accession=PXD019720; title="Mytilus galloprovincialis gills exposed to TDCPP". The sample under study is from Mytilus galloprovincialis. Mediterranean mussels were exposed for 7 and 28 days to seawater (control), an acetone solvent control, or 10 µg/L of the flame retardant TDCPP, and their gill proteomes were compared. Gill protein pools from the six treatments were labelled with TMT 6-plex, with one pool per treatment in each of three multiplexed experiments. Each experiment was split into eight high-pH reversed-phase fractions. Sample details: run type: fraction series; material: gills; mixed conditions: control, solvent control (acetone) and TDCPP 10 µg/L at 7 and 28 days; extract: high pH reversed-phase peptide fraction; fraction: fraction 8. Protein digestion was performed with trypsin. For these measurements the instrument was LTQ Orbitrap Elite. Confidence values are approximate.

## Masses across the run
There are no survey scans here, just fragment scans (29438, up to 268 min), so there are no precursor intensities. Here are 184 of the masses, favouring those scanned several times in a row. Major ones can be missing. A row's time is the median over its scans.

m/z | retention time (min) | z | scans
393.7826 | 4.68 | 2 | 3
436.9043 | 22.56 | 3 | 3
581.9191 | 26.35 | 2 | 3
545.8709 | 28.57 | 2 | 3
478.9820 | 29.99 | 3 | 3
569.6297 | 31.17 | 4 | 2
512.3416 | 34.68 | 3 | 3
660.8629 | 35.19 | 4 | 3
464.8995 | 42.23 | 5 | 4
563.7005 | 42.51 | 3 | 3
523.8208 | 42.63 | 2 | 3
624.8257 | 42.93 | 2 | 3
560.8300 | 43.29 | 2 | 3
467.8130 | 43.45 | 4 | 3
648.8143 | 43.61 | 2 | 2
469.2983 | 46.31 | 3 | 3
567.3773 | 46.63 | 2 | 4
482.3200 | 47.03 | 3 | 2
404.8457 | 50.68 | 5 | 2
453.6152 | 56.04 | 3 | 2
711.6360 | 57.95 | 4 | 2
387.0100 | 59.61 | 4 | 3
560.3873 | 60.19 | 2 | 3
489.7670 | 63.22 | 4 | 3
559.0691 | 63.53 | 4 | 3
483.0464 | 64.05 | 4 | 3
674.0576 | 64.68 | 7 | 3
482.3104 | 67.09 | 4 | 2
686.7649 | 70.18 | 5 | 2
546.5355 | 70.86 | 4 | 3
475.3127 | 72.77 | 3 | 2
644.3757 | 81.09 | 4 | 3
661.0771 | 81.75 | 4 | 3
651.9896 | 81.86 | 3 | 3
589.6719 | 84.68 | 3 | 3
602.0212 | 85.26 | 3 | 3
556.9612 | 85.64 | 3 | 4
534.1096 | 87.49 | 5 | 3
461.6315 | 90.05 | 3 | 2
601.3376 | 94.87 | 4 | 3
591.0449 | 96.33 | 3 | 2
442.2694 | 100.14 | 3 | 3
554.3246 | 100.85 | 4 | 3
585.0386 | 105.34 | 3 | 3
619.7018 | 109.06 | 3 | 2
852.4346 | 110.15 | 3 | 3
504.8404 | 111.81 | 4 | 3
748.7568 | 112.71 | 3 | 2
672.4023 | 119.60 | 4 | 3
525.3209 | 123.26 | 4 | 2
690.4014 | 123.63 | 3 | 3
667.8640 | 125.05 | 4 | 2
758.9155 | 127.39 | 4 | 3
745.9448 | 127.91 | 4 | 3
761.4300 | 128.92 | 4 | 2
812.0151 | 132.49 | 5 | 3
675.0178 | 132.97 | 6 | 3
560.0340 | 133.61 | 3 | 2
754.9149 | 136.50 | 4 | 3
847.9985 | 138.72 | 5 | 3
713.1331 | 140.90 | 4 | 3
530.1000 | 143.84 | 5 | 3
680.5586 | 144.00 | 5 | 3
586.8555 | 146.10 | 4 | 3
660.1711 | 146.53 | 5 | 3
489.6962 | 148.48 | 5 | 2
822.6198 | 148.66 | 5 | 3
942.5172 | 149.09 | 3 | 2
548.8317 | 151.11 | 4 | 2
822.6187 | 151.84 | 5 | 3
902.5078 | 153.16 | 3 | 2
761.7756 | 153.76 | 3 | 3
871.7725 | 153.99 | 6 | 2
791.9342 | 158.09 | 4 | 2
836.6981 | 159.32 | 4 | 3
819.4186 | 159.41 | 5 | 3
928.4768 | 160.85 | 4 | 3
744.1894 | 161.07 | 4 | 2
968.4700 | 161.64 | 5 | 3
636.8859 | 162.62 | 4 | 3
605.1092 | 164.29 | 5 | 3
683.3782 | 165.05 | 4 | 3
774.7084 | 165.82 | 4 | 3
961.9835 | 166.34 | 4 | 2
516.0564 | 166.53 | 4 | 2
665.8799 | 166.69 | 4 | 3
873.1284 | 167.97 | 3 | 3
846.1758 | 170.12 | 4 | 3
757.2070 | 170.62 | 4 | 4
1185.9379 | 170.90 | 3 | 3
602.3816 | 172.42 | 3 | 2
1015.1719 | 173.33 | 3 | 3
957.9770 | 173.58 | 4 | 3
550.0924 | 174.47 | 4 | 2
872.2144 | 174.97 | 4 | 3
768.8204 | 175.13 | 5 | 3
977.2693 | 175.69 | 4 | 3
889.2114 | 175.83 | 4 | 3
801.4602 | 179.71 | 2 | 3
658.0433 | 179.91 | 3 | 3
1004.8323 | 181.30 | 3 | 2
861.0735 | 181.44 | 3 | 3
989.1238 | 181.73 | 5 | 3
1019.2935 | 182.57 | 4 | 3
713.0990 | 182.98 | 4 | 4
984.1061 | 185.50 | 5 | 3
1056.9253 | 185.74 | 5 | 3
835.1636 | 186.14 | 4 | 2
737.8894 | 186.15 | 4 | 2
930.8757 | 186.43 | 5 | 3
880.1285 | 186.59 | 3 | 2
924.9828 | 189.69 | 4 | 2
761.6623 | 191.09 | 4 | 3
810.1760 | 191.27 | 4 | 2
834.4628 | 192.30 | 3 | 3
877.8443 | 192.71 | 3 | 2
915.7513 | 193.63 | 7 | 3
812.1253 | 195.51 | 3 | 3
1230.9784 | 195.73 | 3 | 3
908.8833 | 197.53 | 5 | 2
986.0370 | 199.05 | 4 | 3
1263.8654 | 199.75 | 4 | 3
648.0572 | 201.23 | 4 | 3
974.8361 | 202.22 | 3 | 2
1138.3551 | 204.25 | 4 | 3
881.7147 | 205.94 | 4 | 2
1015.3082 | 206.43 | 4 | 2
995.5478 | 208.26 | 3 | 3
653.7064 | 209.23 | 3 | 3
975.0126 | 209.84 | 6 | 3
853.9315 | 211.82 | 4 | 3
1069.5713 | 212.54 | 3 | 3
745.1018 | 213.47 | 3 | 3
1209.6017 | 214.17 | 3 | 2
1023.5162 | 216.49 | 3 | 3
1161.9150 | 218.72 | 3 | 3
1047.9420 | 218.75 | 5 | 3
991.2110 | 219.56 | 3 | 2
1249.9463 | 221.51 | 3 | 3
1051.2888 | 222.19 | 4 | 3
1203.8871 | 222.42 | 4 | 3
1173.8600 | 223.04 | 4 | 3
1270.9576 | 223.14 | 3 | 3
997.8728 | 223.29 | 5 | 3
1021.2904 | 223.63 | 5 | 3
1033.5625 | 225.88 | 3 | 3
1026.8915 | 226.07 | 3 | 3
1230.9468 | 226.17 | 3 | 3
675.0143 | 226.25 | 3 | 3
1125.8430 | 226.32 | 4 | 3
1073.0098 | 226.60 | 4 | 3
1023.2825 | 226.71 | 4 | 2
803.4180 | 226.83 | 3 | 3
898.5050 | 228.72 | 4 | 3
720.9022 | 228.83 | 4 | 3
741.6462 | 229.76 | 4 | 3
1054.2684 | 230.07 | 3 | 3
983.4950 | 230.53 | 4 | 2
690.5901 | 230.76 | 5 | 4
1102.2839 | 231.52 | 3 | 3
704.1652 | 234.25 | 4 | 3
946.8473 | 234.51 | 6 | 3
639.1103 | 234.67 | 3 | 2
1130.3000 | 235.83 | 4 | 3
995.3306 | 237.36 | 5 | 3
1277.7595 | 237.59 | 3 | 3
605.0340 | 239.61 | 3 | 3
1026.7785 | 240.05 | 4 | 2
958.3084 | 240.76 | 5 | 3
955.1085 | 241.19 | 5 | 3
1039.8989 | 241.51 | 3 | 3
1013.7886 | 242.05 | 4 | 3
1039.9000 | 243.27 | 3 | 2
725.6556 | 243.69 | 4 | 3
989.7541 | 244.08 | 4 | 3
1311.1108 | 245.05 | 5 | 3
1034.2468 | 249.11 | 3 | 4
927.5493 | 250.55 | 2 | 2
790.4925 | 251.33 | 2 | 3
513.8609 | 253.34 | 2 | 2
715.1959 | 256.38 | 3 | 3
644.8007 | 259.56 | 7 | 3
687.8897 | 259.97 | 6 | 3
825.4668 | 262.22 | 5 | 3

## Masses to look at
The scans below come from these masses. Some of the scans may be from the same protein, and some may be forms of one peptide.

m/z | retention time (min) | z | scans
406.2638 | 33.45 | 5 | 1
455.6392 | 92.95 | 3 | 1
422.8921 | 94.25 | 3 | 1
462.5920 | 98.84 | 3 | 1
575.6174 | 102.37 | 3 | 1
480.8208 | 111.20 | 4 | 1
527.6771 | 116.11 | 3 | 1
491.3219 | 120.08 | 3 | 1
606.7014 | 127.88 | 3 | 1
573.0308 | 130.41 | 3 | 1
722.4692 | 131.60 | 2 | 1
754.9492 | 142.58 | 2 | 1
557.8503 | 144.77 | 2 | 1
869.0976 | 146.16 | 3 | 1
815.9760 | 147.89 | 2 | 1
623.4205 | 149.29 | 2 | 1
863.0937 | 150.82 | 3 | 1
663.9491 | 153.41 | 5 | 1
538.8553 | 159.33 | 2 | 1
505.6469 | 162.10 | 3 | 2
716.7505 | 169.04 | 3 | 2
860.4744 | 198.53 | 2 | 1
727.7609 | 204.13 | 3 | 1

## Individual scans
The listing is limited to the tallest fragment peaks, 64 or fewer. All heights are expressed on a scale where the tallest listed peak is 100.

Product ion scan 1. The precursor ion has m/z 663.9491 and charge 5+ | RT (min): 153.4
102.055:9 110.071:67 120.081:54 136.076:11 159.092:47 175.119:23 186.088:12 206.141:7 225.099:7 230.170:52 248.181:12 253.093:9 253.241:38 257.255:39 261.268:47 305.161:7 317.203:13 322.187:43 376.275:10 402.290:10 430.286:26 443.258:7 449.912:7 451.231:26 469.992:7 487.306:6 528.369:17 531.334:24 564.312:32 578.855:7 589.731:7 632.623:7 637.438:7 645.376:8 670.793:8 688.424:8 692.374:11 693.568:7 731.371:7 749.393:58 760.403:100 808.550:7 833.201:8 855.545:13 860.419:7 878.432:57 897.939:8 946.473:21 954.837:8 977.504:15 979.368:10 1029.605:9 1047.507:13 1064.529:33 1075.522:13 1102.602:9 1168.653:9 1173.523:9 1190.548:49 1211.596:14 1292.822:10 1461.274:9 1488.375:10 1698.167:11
Peptide call: [TMT6plex]-SLTNDWEDHLAVK[TMT6plex]HFSVEGQLEFR
Conf.: very high, 99%
Ions assigned: 102.055 (imm. E) | 110.071 (imm. H) | 120.081 (imm. F) | 159.092 (imm. W) | 175.119 (y1) | 186.088 (internal GQ) | 225.099 (internal DH-CO) | 230.170 (tag ion) | 253.093 (internal DH) | 305.161 (y2-NH3) | 317.203 (b1) | 322.187 (y2) | 402.290 (a2) | 430.286 (b2) | 451.231 (y3) | 528.369 (internal AVK[TMT6plex]) | 531.334 (b3) | 564.312 (y4) | 645.376 (b4) | 692.374 (y5) | 731.371 (y6-H2O) | 749.393 (y6) | 760.403 (b5) | 860.419 (y7-H2O) | 878.432 (y7) | 946.473 (b6) | 977.504 (y8) | 1047.507 (y9-NH3) | 1064.529 (y9) | 1075.522 (b7) | 1173.523 (b8-NH3) | 1190.548 (b8) | 1211.596 (y10)

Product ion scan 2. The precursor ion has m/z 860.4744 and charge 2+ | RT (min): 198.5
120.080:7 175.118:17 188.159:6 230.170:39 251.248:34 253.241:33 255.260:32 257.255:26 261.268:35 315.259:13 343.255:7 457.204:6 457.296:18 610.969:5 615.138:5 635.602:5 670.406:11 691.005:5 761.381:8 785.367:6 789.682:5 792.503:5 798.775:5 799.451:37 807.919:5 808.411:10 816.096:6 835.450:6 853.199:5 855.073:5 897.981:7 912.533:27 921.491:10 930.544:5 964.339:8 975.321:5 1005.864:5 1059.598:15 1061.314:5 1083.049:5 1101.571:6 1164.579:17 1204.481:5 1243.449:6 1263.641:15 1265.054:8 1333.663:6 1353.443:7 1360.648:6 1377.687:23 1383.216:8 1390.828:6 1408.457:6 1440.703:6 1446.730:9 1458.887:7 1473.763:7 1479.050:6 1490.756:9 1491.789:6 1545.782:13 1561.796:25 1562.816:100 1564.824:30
Peptide call: [TMT6plex]-INVNEIFC[Carbamidomethyl]NLVR
Conf.: very high, 99%
Ions assigned: 120.080 (imm. F) | 175.118 (y1) | 230.170 (tag ion) | 315.259 (a1) | 343.255 (b1) | 457.204 (internal NVNE) | 457.296 (b2) | 670.406 (b4) | 799.451 (b5) | 808.411 (y6) | 912.533 (b6) | 921.491 (y7) | 1059.598 (b7) | 1164.579 (y9) | 1263.641 (y10) | 1333.663 (b9) | 1377.687 (y11)

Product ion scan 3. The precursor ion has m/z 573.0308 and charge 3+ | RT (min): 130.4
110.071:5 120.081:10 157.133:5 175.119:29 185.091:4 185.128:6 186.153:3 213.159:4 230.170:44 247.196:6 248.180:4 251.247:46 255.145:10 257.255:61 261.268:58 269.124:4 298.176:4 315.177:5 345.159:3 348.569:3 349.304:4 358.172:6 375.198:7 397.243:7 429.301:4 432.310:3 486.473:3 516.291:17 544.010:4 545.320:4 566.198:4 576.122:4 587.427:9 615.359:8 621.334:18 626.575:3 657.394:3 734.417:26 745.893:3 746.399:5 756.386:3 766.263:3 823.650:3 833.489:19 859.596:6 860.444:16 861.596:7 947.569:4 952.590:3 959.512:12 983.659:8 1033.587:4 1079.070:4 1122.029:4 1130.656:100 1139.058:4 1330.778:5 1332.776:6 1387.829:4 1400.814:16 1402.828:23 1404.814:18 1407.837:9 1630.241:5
Peptide call: [TMT6plex]-K[TMT6plex]PSIVIFVAER
Conf.: very high, 99%
Ions assigned: 120.081 (imm. F) | 175.119 (y1) | 230.170 (tag ion) | 298.176 (internal PSI) | 358.172 (y3-NH3) | 375.198 (y3) | 397.243 (internal PSIV) | 587.427 (b1) | 621.334 (y5) | 657.394 (internal PSIVIF) | 734.417 (y6) | 833.489 (y7) | 983.659 (b5) | 1130.656 (y10)

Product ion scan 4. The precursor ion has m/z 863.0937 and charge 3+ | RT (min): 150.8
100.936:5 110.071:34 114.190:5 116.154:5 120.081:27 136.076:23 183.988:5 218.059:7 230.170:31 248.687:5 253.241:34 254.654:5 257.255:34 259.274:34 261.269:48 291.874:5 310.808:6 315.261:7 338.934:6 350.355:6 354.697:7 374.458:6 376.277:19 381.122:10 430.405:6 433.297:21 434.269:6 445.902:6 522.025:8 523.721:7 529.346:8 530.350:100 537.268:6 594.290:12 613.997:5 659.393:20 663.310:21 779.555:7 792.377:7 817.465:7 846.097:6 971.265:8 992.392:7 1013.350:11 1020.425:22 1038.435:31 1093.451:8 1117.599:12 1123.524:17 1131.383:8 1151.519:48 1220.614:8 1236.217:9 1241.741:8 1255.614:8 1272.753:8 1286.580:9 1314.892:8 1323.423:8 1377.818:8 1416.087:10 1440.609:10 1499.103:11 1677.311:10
Peptide call: [TMT6plex]-FC[Carbamidomethyl]GS[Dehydrated]AGC[Carbamidomethyl]SLYGC[Carbamidomethyl]YLLHPGK[TMT6plex]
Conf.: very low, 30%
Close rivals: [TMT6plex]-FC[Carbamidomethyl]GSAGC[Carbamidomethyl]S[Dehydrated]LYGC[Carbamidomethyl]YLLHPGK[TMT6plex] (very low, 10%)
These differ only in where the modification sits.
Ions assigned for the leading candidate: 110.071 (imm. H) | 120.081 (imm. F) | 136.076 (imm. Y) | 230.170 (tag ion) | 376.277 (y1) | 381.122 (internal YGC[Carbamidomethyl]) | 433.297 (y2) | 530.350 (y3) | 537.268 (b2) | 594.290 (b3) | 663.310 (b4) | 1020.425 (b8-H2O) | 1038.435 (b8) | 1123.524 (a9) | 1151.519 (b9)

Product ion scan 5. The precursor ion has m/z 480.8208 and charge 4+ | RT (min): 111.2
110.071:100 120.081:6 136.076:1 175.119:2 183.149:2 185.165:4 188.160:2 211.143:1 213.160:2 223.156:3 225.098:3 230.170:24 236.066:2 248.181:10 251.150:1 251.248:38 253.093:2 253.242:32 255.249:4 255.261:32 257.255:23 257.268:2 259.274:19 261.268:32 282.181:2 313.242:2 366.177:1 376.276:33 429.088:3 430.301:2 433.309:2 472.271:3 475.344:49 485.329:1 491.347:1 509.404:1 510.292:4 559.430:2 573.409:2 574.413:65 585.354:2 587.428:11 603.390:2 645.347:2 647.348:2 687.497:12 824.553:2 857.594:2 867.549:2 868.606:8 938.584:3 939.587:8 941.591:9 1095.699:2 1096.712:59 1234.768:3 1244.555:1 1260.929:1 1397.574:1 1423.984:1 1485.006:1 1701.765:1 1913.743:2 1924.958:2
Peptide call: [TMT6plex]-K[TMT6plex]PLALDHIVVK[TMT6plex]
Conf.: very high, 99%
Ions assigned: 110.071 (imm. H) | 183.149 (internal PL-CO) | 185.165 (internal IV-CO) | 211.143 (internal PL) | 213.160 (internal IV) | 223.156 (internal HI-CO) | 225.098 (internal DH-CO) | 230.170 (tag ion) | 251.150 (internal HI) | 253.093 (internal DH) | 282.181 (internal PLA) | 366.177 (internal LDH) | 376.276 (y1) | 475.344 (y2) | 491.347 (b5++) | 510.292 (internal PLALD) | 559.430 (a1) | 574.413 (y3) | 587.428 (b1) | 647.348 (internal PLALDH) | 687.497 (y4) | 824.553 (y5) | 868.606 (b4) | 939.587 (y6) | 1096.712 (b6)

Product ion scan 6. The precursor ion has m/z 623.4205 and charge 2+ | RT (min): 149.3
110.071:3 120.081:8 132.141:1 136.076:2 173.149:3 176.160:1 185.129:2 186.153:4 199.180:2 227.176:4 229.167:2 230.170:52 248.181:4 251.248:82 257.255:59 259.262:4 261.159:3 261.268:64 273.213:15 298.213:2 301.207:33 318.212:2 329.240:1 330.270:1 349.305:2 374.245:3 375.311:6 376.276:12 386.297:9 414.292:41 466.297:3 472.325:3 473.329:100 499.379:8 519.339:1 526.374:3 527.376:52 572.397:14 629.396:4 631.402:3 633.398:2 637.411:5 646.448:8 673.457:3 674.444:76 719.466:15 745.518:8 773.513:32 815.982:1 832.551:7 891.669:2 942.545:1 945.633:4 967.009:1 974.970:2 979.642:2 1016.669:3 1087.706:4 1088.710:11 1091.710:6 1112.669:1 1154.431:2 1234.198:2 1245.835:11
Peptide call: [TMT6plex]-ALLFVPK[TMT6plex]
Conf.: very high, 99%
Ions assigned: 120.081 (imm. F) | 199.180 (internal LL-CO) | 227.176 (internal LL) | 230.170 (tag ion) | 261.159 (internal LF) | 273.213 (a1) | 301.207 (b1) | 374.245 (internal LLF) | 376.276 (y1) | 386.297 (a2) | 414.292 (b2) | 473.329 (y2) | 499.379 (a3) | 527.376 (b3) | 572.397 (y3) | 646.448 (a4) | 674.444 (b4) | 719.466 (y4) | 745.518 (a5) | 773.513 (b5) | 832.551 (y5) | 945.633 (y6) | 1245.835 (precursor)

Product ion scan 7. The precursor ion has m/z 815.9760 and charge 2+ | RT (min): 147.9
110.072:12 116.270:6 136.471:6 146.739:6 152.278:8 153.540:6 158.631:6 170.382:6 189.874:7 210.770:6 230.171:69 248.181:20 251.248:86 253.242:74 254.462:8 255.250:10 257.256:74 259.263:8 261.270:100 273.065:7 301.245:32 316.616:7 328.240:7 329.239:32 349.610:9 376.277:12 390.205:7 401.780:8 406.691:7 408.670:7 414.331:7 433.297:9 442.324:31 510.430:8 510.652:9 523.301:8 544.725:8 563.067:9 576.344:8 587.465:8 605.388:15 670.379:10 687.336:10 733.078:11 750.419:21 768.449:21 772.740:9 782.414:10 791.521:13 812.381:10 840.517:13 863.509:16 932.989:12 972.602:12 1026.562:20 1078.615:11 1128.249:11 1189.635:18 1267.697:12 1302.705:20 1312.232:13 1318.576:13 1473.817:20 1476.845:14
Peptide call: [TMT6plex]-VIYYITGESK[TMT6plex]
Conf.: very high, 99%
Ions assigned: 230.171 (tag ion) | 301.245 (a1) | 329.239 (b1) | 376.277 (y1) | 414.331 (a2) | 442.324 (b2) | 605.388 (b3) | 750.419 (y5) | 768.449 (b4) | 863.509 (y6) | 1026.562 (y7) | 1189.635 (y8) | 1302.705 (y9)

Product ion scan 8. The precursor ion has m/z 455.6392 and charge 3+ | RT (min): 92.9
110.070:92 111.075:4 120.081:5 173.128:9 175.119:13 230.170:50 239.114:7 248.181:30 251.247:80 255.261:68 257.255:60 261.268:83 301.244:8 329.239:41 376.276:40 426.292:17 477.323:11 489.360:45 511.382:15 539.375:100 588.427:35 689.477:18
Peptide call: [TMT6plex]-VPLHTVIK[TMT6plex]
Conf.: very high, 99%
Ions assigned: 110.070 (imm. H) | 111.075 (imm. H M+1) | 230.170 (tag ion) | 239.114 (internal HT) | 301.244 (a1) | 329.239 (b1) | 376.276 (y1) | 426.292 (b2) | 489.360 (y2) | 511.382 (a3) | 539.375 (b3) | 588.427 (y3) | 689.477 (y4)

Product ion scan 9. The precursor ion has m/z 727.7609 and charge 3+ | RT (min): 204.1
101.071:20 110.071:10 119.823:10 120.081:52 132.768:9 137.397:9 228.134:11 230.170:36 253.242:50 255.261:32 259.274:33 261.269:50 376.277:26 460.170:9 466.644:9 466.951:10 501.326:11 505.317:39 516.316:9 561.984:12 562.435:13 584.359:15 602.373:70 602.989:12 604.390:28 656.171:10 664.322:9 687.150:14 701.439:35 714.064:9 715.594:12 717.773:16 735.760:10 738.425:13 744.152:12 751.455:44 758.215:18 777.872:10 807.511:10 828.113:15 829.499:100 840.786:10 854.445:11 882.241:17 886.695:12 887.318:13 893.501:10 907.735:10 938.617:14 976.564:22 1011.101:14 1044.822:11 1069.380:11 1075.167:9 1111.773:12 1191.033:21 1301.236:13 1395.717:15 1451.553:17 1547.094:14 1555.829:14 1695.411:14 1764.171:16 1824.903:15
Peptide call: [TMT6plex]-SALTVQFVQNIFVEK[TMT6plex]
Conf.: very high, 99%
Ions assigned: 101.071 (imm. Q) | 120.081 (imm. F) | 230.170 (tag ion) | 376.277 (y1) | 501.326 (b3) | 505.317 (y2) | 584.359 (b4-H2O) | 602.373 (b4) | 604.390 (y3) | 701.439 (b5) | 751.455 (y4) | 829.499 (b6) | 976.564 (b7)

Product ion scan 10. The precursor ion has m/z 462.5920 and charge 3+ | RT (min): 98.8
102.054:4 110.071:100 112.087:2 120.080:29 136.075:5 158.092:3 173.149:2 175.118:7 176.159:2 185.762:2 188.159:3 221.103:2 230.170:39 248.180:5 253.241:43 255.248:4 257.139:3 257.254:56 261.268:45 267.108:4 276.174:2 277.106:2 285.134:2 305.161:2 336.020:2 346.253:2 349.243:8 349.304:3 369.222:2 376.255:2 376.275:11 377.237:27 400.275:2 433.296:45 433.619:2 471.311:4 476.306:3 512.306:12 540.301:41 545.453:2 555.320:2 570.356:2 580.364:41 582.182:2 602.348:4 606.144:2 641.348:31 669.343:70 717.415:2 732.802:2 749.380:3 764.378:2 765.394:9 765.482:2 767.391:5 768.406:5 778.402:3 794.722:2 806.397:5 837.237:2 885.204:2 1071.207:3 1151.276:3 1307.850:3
Peptide call: [TMT6plex]-FYEHFGK[TMT6plex]
Conf.: very high, 99%
Ions assigned: 102.054 (imm. E) | 110.071 (imm. H) | 120.080 (imm. F) | 136.075 (imm. Y) | 230.170 (tag ion) | 257.139 (internal HF-CO) | 267.108 (internal EH) | 285.134 (internal HF) | 349.243 (a1) | 376.275 (y1) | 377.237 (b1) | 433.296 (y2) | 512.306 (a2) | 540.301 (b2) | 580.364 (y3) | 641.348 (a3) | 669.343 (b3) | 778.402 (a4) | 806.397 (b4)

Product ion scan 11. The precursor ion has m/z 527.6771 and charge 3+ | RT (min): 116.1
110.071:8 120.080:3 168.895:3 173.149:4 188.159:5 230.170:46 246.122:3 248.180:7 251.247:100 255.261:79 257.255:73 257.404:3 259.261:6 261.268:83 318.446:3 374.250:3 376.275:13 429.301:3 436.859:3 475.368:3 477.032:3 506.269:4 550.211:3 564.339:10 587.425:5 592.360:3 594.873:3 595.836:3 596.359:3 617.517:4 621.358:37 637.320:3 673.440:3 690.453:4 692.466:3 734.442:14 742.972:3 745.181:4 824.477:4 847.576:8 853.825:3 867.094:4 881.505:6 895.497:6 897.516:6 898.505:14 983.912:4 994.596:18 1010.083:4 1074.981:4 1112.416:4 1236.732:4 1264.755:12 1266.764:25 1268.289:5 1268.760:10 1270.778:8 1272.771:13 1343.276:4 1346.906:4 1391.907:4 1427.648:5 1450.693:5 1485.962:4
Peptide call: [TMT6plex]-K[TMT6plex]LFIGGMK[TMT6plex]
Conf.: very high, 99%
Ions assigned: 120.080 (imm. F) | 230.170 (tag ion) | 376.275 (y1) | 564.339 (y3) | 587.425 (b1) | 594.873 (b7-NH3++) | 621.358 (y4) | 734.442 (y5) | 847.576 (b3) | 881.505 (y6) | 994.596 (y7)

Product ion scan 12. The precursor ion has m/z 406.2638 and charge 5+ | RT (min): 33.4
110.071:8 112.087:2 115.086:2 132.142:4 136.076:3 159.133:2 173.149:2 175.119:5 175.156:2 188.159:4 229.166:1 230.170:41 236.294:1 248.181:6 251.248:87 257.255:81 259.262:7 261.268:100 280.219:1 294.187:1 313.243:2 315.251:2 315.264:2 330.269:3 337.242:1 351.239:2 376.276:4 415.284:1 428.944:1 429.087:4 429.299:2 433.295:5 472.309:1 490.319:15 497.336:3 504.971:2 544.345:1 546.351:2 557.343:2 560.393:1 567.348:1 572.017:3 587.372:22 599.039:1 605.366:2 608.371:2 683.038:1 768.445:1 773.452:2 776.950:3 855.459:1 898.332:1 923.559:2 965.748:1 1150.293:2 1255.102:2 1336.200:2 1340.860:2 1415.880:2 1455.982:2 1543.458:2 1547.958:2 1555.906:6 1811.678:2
Peptide call: [TMT6plex]-K[TMT6plex]NPEK[TMT6plex]RPGGK[TMT6plex]
Conf.: high, 90%
Ions assigned: 112.087 (imm. R-NH3) | 230.170 (tag ion) | 294.187 (y4++) | 351.239 (b2++) | 376.276 (y1) | 415.284 (y2-H2O) | 428.944 (b5+++) | 433.295 (y2) | 472.309 (y3-H2O) | 490.319 (y3) | 587.372 (y4)

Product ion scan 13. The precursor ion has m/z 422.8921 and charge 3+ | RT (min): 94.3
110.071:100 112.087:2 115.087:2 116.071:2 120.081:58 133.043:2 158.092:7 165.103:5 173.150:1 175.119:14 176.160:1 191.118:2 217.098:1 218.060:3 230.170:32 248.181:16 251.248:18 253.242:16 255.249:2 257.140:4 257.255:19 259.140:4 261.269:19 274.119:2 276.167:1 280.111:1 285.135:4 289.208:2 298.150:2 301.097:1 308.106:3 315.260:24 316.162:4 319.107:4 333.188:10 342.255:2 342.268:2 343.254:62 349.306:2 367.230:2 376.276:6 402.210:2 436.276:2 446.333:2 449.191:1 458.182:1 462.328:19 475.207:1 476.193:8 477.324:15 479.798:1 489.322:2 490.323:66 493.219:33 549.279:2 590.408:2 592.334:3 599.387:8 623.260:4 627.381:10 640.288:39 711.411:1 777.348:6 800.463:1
Peptide call: [TMT6plex]-LFHFC[Carbamidomethyl]GTR
Conf.: very high, 99%
Ions assigned: 110.071 (imm. H) | 112.087 (imm. R-NH3) | 120.081 (imm. F) | 133.043 (imm. C(cam)) | 158.092 (y1-NH3) | 175.119 (y1) | 218.060 (internal C[Carbamidomethyl]G) | 230.170 (tag ion) | 257.140 (internal FH-CO) | 259.140 (y2-NH3) | 276.167 (y2) | 280.111 (internal FC[Carbamidomethyl]-CO) | 285.135 (internal FH) | 301.097 (internal C[Carbamidomethyl]GT-H2O) | 308.106 (internal FC[Carbamidomethyl]) | 315.260 (a1) | 316.162 (y3-NH3) | 319.107 (internal C[Carbamidomethyl]GT) | 333.188 (y3) | 343.254 (b1) | 462.328 (a2) | 475.207 (y4-H2O) | 476.193 (y4-NH3) | 490.323 (b2) | 493.219 (y4) | 599.387 (a3) | 623.260 (y5-NH3) | 627.381 (b3) | 640.288 (y5) | 777.348 (y6)

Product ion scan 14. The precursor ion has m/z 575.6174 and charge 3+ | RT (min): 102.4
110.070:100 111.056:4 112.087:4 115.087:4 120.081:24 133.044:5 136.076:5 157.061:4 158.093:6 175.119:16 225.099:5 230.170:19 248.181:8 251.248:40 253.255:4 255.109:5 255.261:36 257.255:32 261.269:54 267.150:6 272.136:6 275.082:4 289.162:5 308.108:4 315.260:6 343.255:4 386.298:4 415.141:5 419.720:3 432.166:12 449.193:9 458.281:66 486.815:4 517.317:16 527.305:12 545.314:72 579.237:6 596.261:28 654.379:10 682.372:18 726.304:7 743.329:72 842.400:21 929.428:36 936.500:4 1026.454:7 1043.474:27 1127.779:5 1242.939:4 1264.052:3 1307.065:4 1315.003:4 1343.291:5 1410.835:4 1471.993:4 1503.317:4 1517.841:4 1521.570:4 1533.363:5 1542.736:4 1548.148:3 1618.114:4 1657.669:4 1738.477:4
Peptide call: [TMT6plex]-LDSHNSVFFC[Carbamidomethyl]NR
Conf.: very high, 99%
Ions assigned: 110.070 (imm. H) | 112.087 (imm. R-NH3) | 120.081 (imm. F) | 133.044 (imm. C(cam)) | 158.093 (y1-NH3) | 175.119 (y1) | 225.099 (y3++) | 230.170 (tag ion) | 272.136 (y2-NH3) | 275.082 (internal C[Carbamidomethyl]N) | 289.162 (y2) | 308.108 (internal FC[Carbamidomethyl]) | 315.260 (a1) | 343.255 (b1) | 432.166 (y3-NH3) | 449.193 (y3) | 458.281 (b2) | 517.317 (a3) | 527.305 (b3-H2O) | 545.314 (b3) | 579.237 (y4-NH3) | 596.261 (y4) | 654.379 (a4) | 682.372 (b4) | 726.304 (y5-NH3) | 743.329 (y5) | 842.400 (y6) | 929.428 (y7) | 1026.454 (y8-NH3) | 1043.474 (y8)

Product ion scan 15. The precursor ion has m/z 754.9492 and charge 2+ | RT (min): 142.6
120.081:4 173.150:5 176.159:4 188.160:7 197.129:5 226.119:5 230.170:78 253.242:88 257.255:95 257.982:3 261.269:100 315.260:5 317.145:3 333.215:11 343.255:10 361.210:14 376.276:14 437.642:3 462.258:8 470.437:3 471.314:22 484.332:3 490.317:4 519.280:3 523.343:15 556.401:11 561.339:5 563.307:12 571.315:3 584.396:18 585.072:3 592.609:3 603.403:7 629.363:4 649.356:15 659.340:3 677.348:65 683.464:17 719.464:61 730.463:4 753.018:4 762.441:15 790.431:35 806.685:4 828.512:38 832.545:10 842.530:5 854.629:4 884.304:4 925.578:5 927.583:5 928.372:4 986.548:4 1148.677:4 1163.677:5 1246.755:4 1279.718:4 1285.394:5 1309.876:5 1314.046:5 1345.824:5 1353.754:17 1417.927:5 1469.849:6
Peptide call: [TMT6plex]-MTTNLPVFK[TMT6plex]
Conf.: very high, 99%
Ions assigned: 120.081 (imm. F) | 230.170 (tag ion) | 317.145 (internal TTN) | 333.215 (a1) | 361.210 (b1) | 376.276 (y1) | 462.258 (b2) | 523.343 (y2) | 563.307 (b3) | 649.356 (a4) | 659.340 (b4-H2O) | 677.348 (b4) | 719.464 (y4) | 762.441 (a5) | 790.431 (b5) | 832.545 (y5) | 986.548 (b7) | 1148.677 (y8)

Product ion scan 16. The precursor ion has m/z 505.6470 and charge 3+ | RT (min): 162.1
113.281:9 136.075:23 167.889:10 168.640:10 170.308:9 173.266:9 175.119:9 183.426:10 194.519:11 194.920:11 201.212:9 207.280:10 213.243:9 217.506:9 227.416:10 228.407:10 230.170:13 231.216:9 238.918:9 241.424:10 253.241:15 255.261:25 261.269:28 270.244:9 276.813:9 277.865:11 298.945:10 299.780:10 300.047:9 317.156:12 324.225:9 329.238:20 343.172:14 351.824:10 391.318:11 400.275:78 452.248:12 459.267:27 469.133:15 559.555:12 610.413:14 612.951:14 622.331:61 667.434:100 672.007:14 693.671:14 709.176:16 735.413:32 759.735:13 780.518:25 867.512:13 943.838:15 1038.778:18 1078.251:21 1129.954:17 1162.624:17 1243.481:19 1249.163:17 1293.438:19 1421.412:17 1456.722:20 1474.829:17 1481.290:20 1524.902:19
Peptide call: [TMT6plex]-VAPIGLLYVGQR
Conf.: very high, 99%
Ions assigned: 136.075 (imm. Y) | 175.119 (y1) | 230.170 (tag ion) | 329.238 (b1) | 343.172 (y3-NH3) | 400.275 (b2) | 459.267 (y4) | 610.413 (b4) | 622.331 (y5) | 667.434 (b5) | 735.413 (y6) | 780.518 (b6)

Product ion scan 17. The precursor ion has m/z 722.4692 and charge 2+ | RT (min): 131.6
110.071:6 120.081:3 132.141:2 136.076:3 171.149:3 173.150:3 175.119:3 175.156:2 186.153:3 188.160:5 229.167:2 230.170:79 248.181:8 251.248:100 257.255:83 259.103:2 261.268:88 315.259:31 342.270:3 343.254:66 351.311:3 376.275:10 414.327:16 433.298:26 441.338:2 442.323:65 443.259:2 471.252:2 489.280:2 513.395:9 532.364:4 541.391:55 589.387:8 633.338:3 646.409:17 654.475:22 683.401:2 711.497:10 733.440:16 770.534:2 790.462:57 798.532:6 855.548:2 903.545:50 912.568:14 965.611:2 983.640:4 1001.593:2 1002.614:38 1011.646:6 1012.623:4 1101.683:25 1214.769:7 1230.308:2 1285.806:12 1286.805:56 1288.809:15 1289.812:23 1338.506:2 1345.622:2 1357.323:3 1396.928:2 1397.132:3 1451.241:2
Peptide call: [TMT6plex]-LVVLGSGGVGK[TMT6plex]
Conf.: very high, 99%
Ions assigned: 230.170 (tag ion) | 259.103 (internal GSGG) | 315.259 (a1) | 343.254 (b1) | 376.275 (y1) | 414.327 (a2) | 433.298 (y2) | 442.323 (b2) | 513.395 (a3) | 532.364 (y3) | 541.391 (b3) | 589.387 (y4) | 646.409 (y5) | 654.475 (b4) | 711.497 (b5) | 733.440 (y6) | 770.534 (a6) | 790.462 (y7) | 798.532 (b6) | 855.548 (b7) | 903.545 (y8) | 912.568 (b8) | 983.640 (a9) | 1002.614 (y9) | 1011.646 (b9) | 1101.683 (y10)

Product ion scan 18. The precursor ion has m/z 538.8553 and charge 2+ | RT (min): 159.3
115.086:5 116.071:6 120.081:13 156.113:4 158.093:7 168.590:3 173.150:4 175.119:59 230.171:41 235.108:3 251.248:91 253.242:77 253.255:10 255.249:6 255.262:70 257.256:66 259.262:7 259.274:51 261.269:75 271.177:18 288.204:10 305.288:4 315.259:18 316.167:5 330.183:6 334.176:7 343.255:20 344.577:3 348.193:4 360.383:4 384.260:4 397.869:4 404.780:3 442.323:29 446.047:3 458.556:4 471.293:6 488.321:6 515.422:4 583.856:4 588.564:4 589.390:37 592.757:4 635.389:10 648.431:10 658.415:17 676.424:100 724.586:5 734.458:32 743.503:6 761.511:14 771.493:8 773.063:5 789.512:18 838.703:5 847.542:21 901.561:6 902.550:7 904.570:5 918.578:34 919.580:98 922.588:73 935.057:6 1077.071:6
Peptide call: [TMT6plex]-LVFSIIR
Conf.: very high, 98%
Ions assigned: 120.081 (imm. F) | 158.093 (y1-NH3) | 175.119 (y1) | 230.171 (tag ion) | 271.177 (y2-NH3) | 288.204 (y2) | 315.259 (a1) | 316.167 (internal VFS-H2O) | 330.183 (internal FSI-H2O) | 334.176 (internal VFS) | 343.255 (b1) | 348.193 (internal FSI) | 384.260 (y3-NH3) | 442.323 (b2) | 471.293 (y4-NH3) | 488.321 (y4) | 589.390 (b3) | 635.389 (y5) | 648.431 (a4) | 658.415 (b4-H2O) | 676.424 (b4) | 734.458 (y6) | 761.511 (a5) | 771.493 (b5-H2O) | 789.512 (b5)

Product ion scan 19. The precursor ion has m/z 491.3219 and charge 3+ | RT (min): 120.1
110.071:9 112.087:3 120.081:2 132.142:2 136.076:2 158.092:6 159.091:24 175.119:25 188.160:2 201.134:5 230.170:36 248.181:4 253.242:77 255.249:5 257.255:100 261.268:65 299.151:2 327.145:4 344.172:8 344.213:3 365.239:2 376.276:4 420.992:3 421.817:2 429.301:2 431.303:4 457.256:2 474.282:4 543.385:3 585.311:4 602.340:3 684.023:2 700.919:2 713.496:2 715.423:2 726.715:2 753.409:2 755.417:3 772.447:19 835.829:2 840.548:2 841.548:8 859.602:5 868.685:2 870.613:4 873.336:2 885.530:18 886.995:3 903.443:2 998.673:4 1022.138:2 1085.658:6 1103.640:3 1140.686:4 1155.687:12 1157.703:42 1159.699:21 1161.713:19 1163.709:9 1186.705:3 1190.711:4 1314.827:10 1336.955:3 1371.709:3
Peptide call: [TMT6plex]-K[TMT6plex]LGIQIWR
Conf.: very high, 99%
Ions assigned: 112.087 (imm. R-NH3) | 158.092 (y1-NH3) | 159.091 (imm. W) | 175.119 (y1) | 230.170 (tag ion) | 344.172 (y2-NH3) | 457.256 (y3-NH3) | 474.282 (y3) | 585.311 (y4-NH3) | 602.340 (y4) | 715.423 (y5) | 755.417 (y6-NH3) | 772.447 (y6) | 870.613 (b4) | 885.530 (y7) | 998.673 (b5)

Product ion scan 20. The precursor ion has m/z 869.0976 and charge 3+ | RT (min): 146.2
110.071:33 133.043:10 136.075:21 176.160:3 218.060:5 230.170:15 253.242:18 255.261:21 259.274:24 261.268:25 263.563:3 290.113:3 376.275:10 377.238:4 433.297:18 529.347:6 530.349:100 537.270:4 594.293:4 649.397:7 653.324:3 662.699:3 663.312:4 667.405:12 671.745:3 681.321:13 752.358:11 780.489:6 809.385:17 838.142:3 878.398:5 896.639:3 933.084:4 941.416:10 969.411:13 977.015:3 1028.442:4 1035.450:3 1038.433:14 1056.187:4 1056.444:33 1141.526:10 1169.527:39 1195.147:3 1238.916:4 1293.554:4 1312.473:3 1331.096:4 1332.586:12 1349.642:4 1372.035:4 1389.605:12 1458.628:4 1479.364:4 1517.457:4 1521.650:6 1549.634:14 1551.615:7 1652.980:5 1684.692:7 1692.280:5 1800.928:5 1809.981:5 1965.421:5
Peptide call: [TMT6plex]-FC[Carbamidomethyl]GSAGC[Carbamidomethyl]SLYGC[Carbamidomethyl]YLLHPGK[TMT6plex]
Conf.: very high, 99%
Ions assigned: 110.071 (imm. H) | 133.043 (imm. C(cam)) | 136.075 (imm. Y) | 218.060 (internal C[Carbamidomethyl]G) | 230.170 (tag ion) | 376.275 (y1) | 377.238 (b1) | 433.297 (y2) | 530.349 (y3) | 537.270 (b2) | 594.293 (b3) | 649.397 (y4-H2O) | 653.324 (a4) | 663.312 (b4-H2O) | 667.405 (y4) | 681.321 (b4) | 752.358 (b5) | 780.489 (y5) | 809.385 (b6) | 941.416 (a7) | 969.411 (b7) | 1028.442 (a8) | 1038.433 (b8-H2O) | 1056.444 (b8) | 1141.526 (a9) | 1169.527 (b9) | 1332.586 (b10) | 1389.605 (b11) | 1521.650 (a12) | 1549.634 (b12)

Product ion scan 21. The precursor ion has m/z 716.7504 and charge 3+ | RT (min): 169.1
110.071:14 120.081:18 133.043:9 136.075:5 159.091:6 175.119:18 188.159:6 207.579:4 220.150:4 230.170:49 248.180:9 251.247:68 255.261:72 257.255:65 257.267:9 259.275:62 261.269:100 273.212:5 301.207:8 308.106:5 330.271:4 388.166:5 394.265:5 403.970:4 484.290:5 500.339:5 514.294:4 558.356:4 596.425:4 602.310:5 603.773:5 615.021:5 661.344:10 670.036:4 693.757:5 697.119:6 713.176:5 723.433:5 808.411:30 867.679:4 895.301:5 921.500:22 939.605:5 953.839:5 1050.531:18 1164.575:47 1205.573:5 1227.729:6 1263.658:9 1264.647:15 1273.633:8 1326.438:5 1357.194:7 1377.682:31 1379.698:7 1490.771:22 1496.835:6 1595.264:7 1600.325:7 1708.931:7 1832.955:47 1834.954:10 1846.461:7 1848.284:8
Against scan 2, the neutral mass is about 428.30 Da heavier. The peaks in common include that scan's y1, y6, y7, y9, y10 and y11. Shifted by that mass: scan 2's b5 to 1227.729 (b7 here).
Peptide call: [TMT6plex]-AK[TMT6plex]INVNEIFC[Carbamidomethyl]NLVR
Conf.: very high, 99%
Ions assigned: 120.081 (imm. F) | 133.043 (imm. C(cam)) | 175.119 (y1) | 230.170 (tag ion) | 273.212 (a1) | 301.207 (b1) | 388.166 (internal C[Carbamidomethyl]NL) | 484.290 (y4-NH3) | 661.344 (y5) | 808.411 (y6) | 921.500 (y7) | 1050.531 (y8) | 1164.575 (y9) | 1227.729 (b7) | 1263.658 (y10) | 1377.682 (y11) | 1490.771 (y12)

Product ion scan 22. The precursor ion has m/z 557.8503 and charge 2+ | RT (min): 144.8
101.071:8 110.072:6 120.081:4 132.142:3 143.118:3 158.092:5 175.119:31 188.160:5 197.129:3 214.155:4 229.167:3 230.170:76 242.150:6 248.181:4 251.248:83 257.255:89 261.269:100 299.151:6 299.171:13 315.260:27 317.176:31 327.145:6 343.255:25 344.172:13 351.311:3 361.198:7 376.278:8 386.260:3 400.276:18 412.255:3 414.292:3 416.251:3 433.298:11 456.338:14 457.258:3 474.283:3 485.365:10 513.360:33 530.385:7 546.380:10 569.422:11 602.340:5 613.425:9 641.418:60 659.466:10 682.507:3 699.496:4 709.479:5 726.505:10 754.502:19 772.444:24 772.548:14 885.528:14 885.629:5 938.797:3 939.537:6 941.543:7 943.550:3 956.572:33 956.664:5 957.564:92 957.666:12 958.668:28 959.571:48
Compared with scan 19, the neutral mass is about 357.26 Da lighter. Recurring here: that scan's y1, y3, y4 and y6. Shifted by that mass: scan 19's b4 to 513.360 (b3 here), b5 to 641.418 (b4 here).
Peptide call: [TMT6plex]-LGIQIWR
Conf.: very high, 99%
Ions assigned: 101.071 (imm. Q) | 158.092 (y1-NH3) | 175.119 (y1) | 230.170 (tag ion) | 299.171 (internal GIQ) | 315.260 (a1) | 343.255 (b1) | 344.172 (y2-NH3) | 361.198 (y2) | 400.276 (b2) | 412.255 (internal GIQI) | 457.258 (y3-NH3) | 474.283 (y3) | 485.365 (a3) | 513.360 (b3) | 602.340 (y4) | 613.425 (a4) | 641.418 (b4) | 726.505 (a5) | 754.502 (b5) | 772.444 (y6)

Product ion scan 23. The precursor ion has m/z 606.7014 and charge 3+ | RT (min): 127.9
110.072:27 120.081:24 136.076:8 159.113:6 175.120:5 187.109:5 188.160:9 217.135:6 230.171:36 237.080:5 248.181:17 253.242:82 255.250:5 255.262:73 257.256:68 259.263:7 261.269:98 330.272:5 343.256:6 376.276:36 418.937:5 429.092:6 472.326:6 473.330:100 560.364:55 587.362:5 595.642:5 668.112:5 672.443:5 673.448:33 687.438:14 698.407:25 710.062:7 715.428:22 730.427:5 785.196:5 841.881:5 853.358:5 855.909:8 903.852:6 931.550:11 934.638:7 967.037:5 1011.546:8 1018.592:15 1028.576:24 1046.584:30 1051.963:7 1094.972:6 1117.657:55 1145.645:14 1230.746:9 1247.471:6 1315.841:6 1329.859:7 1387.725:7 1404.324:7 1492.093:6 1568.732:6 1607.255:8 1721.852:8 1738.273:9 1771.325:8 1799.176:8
Peptide call: [TMT6plex]-RLSEPFSVLSPK[TMT6plex]
Conf.: high, 95%
Ions assigned: 120.081 (imm. F) | 230.171 (tag ion) | 376.276 (y1) | 473.330 (y2) | 560.364 (y3) | 673.448 (y4) | 687.438 (a4) | 698.407 (b4-NH3) | 715.428 (b4) | 1018.592 (a7) | 1028.576 (b7-H2O) | 1046.584 (b7) | 1117.657 (a8) | 1145.645 (b8)

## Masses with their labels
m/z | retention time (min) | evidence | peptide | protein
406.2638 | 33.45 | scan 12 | [TMT6plex]-K[TMT6plex]NPEK[TMT6plex]RPGGK[TMT6plex] | small monomeric GTPase (A0A8B6HJD2)
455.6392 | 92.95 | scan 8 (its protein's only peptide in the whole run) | [TMT6plex]-VPLHTVIK[TMT6plex] | 6-phosphofructo-2-kinase / fructose-2,6-biphosphatase 1 (A0A8B6CLE6) (rests on one peptide)
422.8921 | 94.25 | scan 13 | [TMT6plex]-LFHFC[Carbamidomethyl]GTR | Actin-modulator (A0A8B6D0L8)
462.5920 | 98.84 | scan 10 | [TMT6plex]-FYEHFGK[TMT6plex] | hsp90-2
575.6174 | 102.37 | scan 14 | [TMT6plex]-LDSHNSVFFC[Carbamidomethyl]NR | Small glutamine-rich tetratricopeptide repeat-containing protein alpha (A0A8B6BW66)
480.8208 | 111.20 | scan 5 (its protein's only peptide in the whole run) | [TMT6plex]-K[TMT6plex]PLALDHIVVK[TMT6plex] | Calponin-homology (CH) domain-containing protein (A0A8B6DES3) (rests on one peptide)
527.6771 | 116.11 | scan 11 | [TMT6plex]-K[TMT6plex]LFIGGMK[TMT6plex] | Heterogeneous nuclear ribonucleoprotein A1/A3 (A0A8B6D100)
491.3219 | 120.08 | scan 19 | [TMT6plex]-K[TMT6plex]LGIQIWR | Actin-modulator (A0A8B6D0L8)
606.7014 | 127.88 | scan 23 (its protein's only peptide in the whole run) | [TMT6plex]-RLSEPFSVLSPK[TMT6plex] | Antigen KI-67 (A0A8B6CXX8) (rests on one peptide)
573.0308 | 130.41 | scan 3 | [TMT6plex]-K[TMT6plex]PSIVIFVAER | Protein disulfide-isomerase (A0A8B6BL85)
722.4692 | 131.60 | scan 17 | [TMT6plex]-LVVLGSGGVGK[TMT6plex] | small monomeric GTPase (A0A8B6HJD2)
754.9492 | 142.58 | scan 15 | [TMT6plex]-MTTNLPVFK[TMT6plex] | Sorting nexin-3 (A0A8B6CN16)
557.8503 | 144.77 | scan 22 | [TMT6plex]-LGIQIWR | Actin-modulator (A0A8B6D0L8)
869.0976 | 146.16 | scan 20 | [TMT6plex]-FC[Carbamidomethyl]GSAGC[Carbamidomethyl]SLYGC[Carbamidomethyl]YLLHPGK[TMT6plex] | a variant or close relative of Myticin C (A7DWX0)
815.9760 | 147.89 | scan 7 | [TMT6plex]-VIYYITGESK[TMT6plex] | hsp90-2
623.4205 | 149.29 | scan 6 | [TMT6plex]-ALLFVPK[TMT6plex] | hsp90-2
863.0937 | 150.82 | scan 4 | [TMT6plex]-FC[Carbamidomethyl]GS[Dehydrated]AGC[Carbamidomethyl]SLYGC[Carbamidomethyl]YLLHPGK[TMT6plex] (only a guess) | a variant or close relative of Myticin C (A7DWX0), if the peptide is right
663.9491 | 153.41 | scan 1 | [TMT6plex]-SLTNDWEDHLAVK[TMT6plex]HFSVEGQLEFR | hsp90-2
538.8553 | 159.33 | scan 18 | [TMT6plex]-LVFSIIR | Small glutamine-rich tetratricopeptide repeat-containing protein alpha (A0A8B6BW66)
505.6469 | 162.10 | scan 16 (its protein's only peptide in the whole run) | [TMT6plex]-VAPIGLLYVGQR | Protein N-terminal asparagine amidohydrolase (A0A8B6F376) (rests on one peptide)
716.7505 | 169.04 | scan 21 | [TMT6plex]-AK[TMT6plex]INVNEIFC[Carbamidomethyl]NLVR | small monomeric GTPase (A0A8B6HJD2)
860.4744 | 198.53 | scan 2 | [TMT6plex]-INVNEIFC[Carbamidomethyl]NLVR | small monomeric GTPase (A0A8B6HJD2)
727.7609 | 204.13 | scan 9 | [TMT6plex]-SALTVQFVQNIFVEK[TMT6plex] | small monomeric GTPase (A0A8B6HJD2)

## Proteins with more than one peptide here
- Scans 1, 6, 7 and 10: 4 peptides of Heat shock protein 90 (hsp90-2, C0Z203). These scans cover residues 307-337, 429-435 and 482-491 of its 722 residues.
- Scans 2, 9, 12, 17 and 21: 5 peptides of small monomeric GTPase (MGAL_10B039027, A0A8B6HJD2). These scans cover residues 21-46, 165-178 and 183-192 of its 202 residues.
- Scans 13, 19 and 22: 3 peptides of Actin-modulator (MGAL_10B002664, A0A8B6D0L8). These scans cover residues 45-52 and 168-175 of its 367 residues.
- Scans 14 and 18: 2 peptides of Small glutamine-rich tetratricopeptide repeat-containing protein alpha (MGAL_10B065949, A0A8B6BW66). These scans cover residues 7-13 and 123-134 of its 338 residues.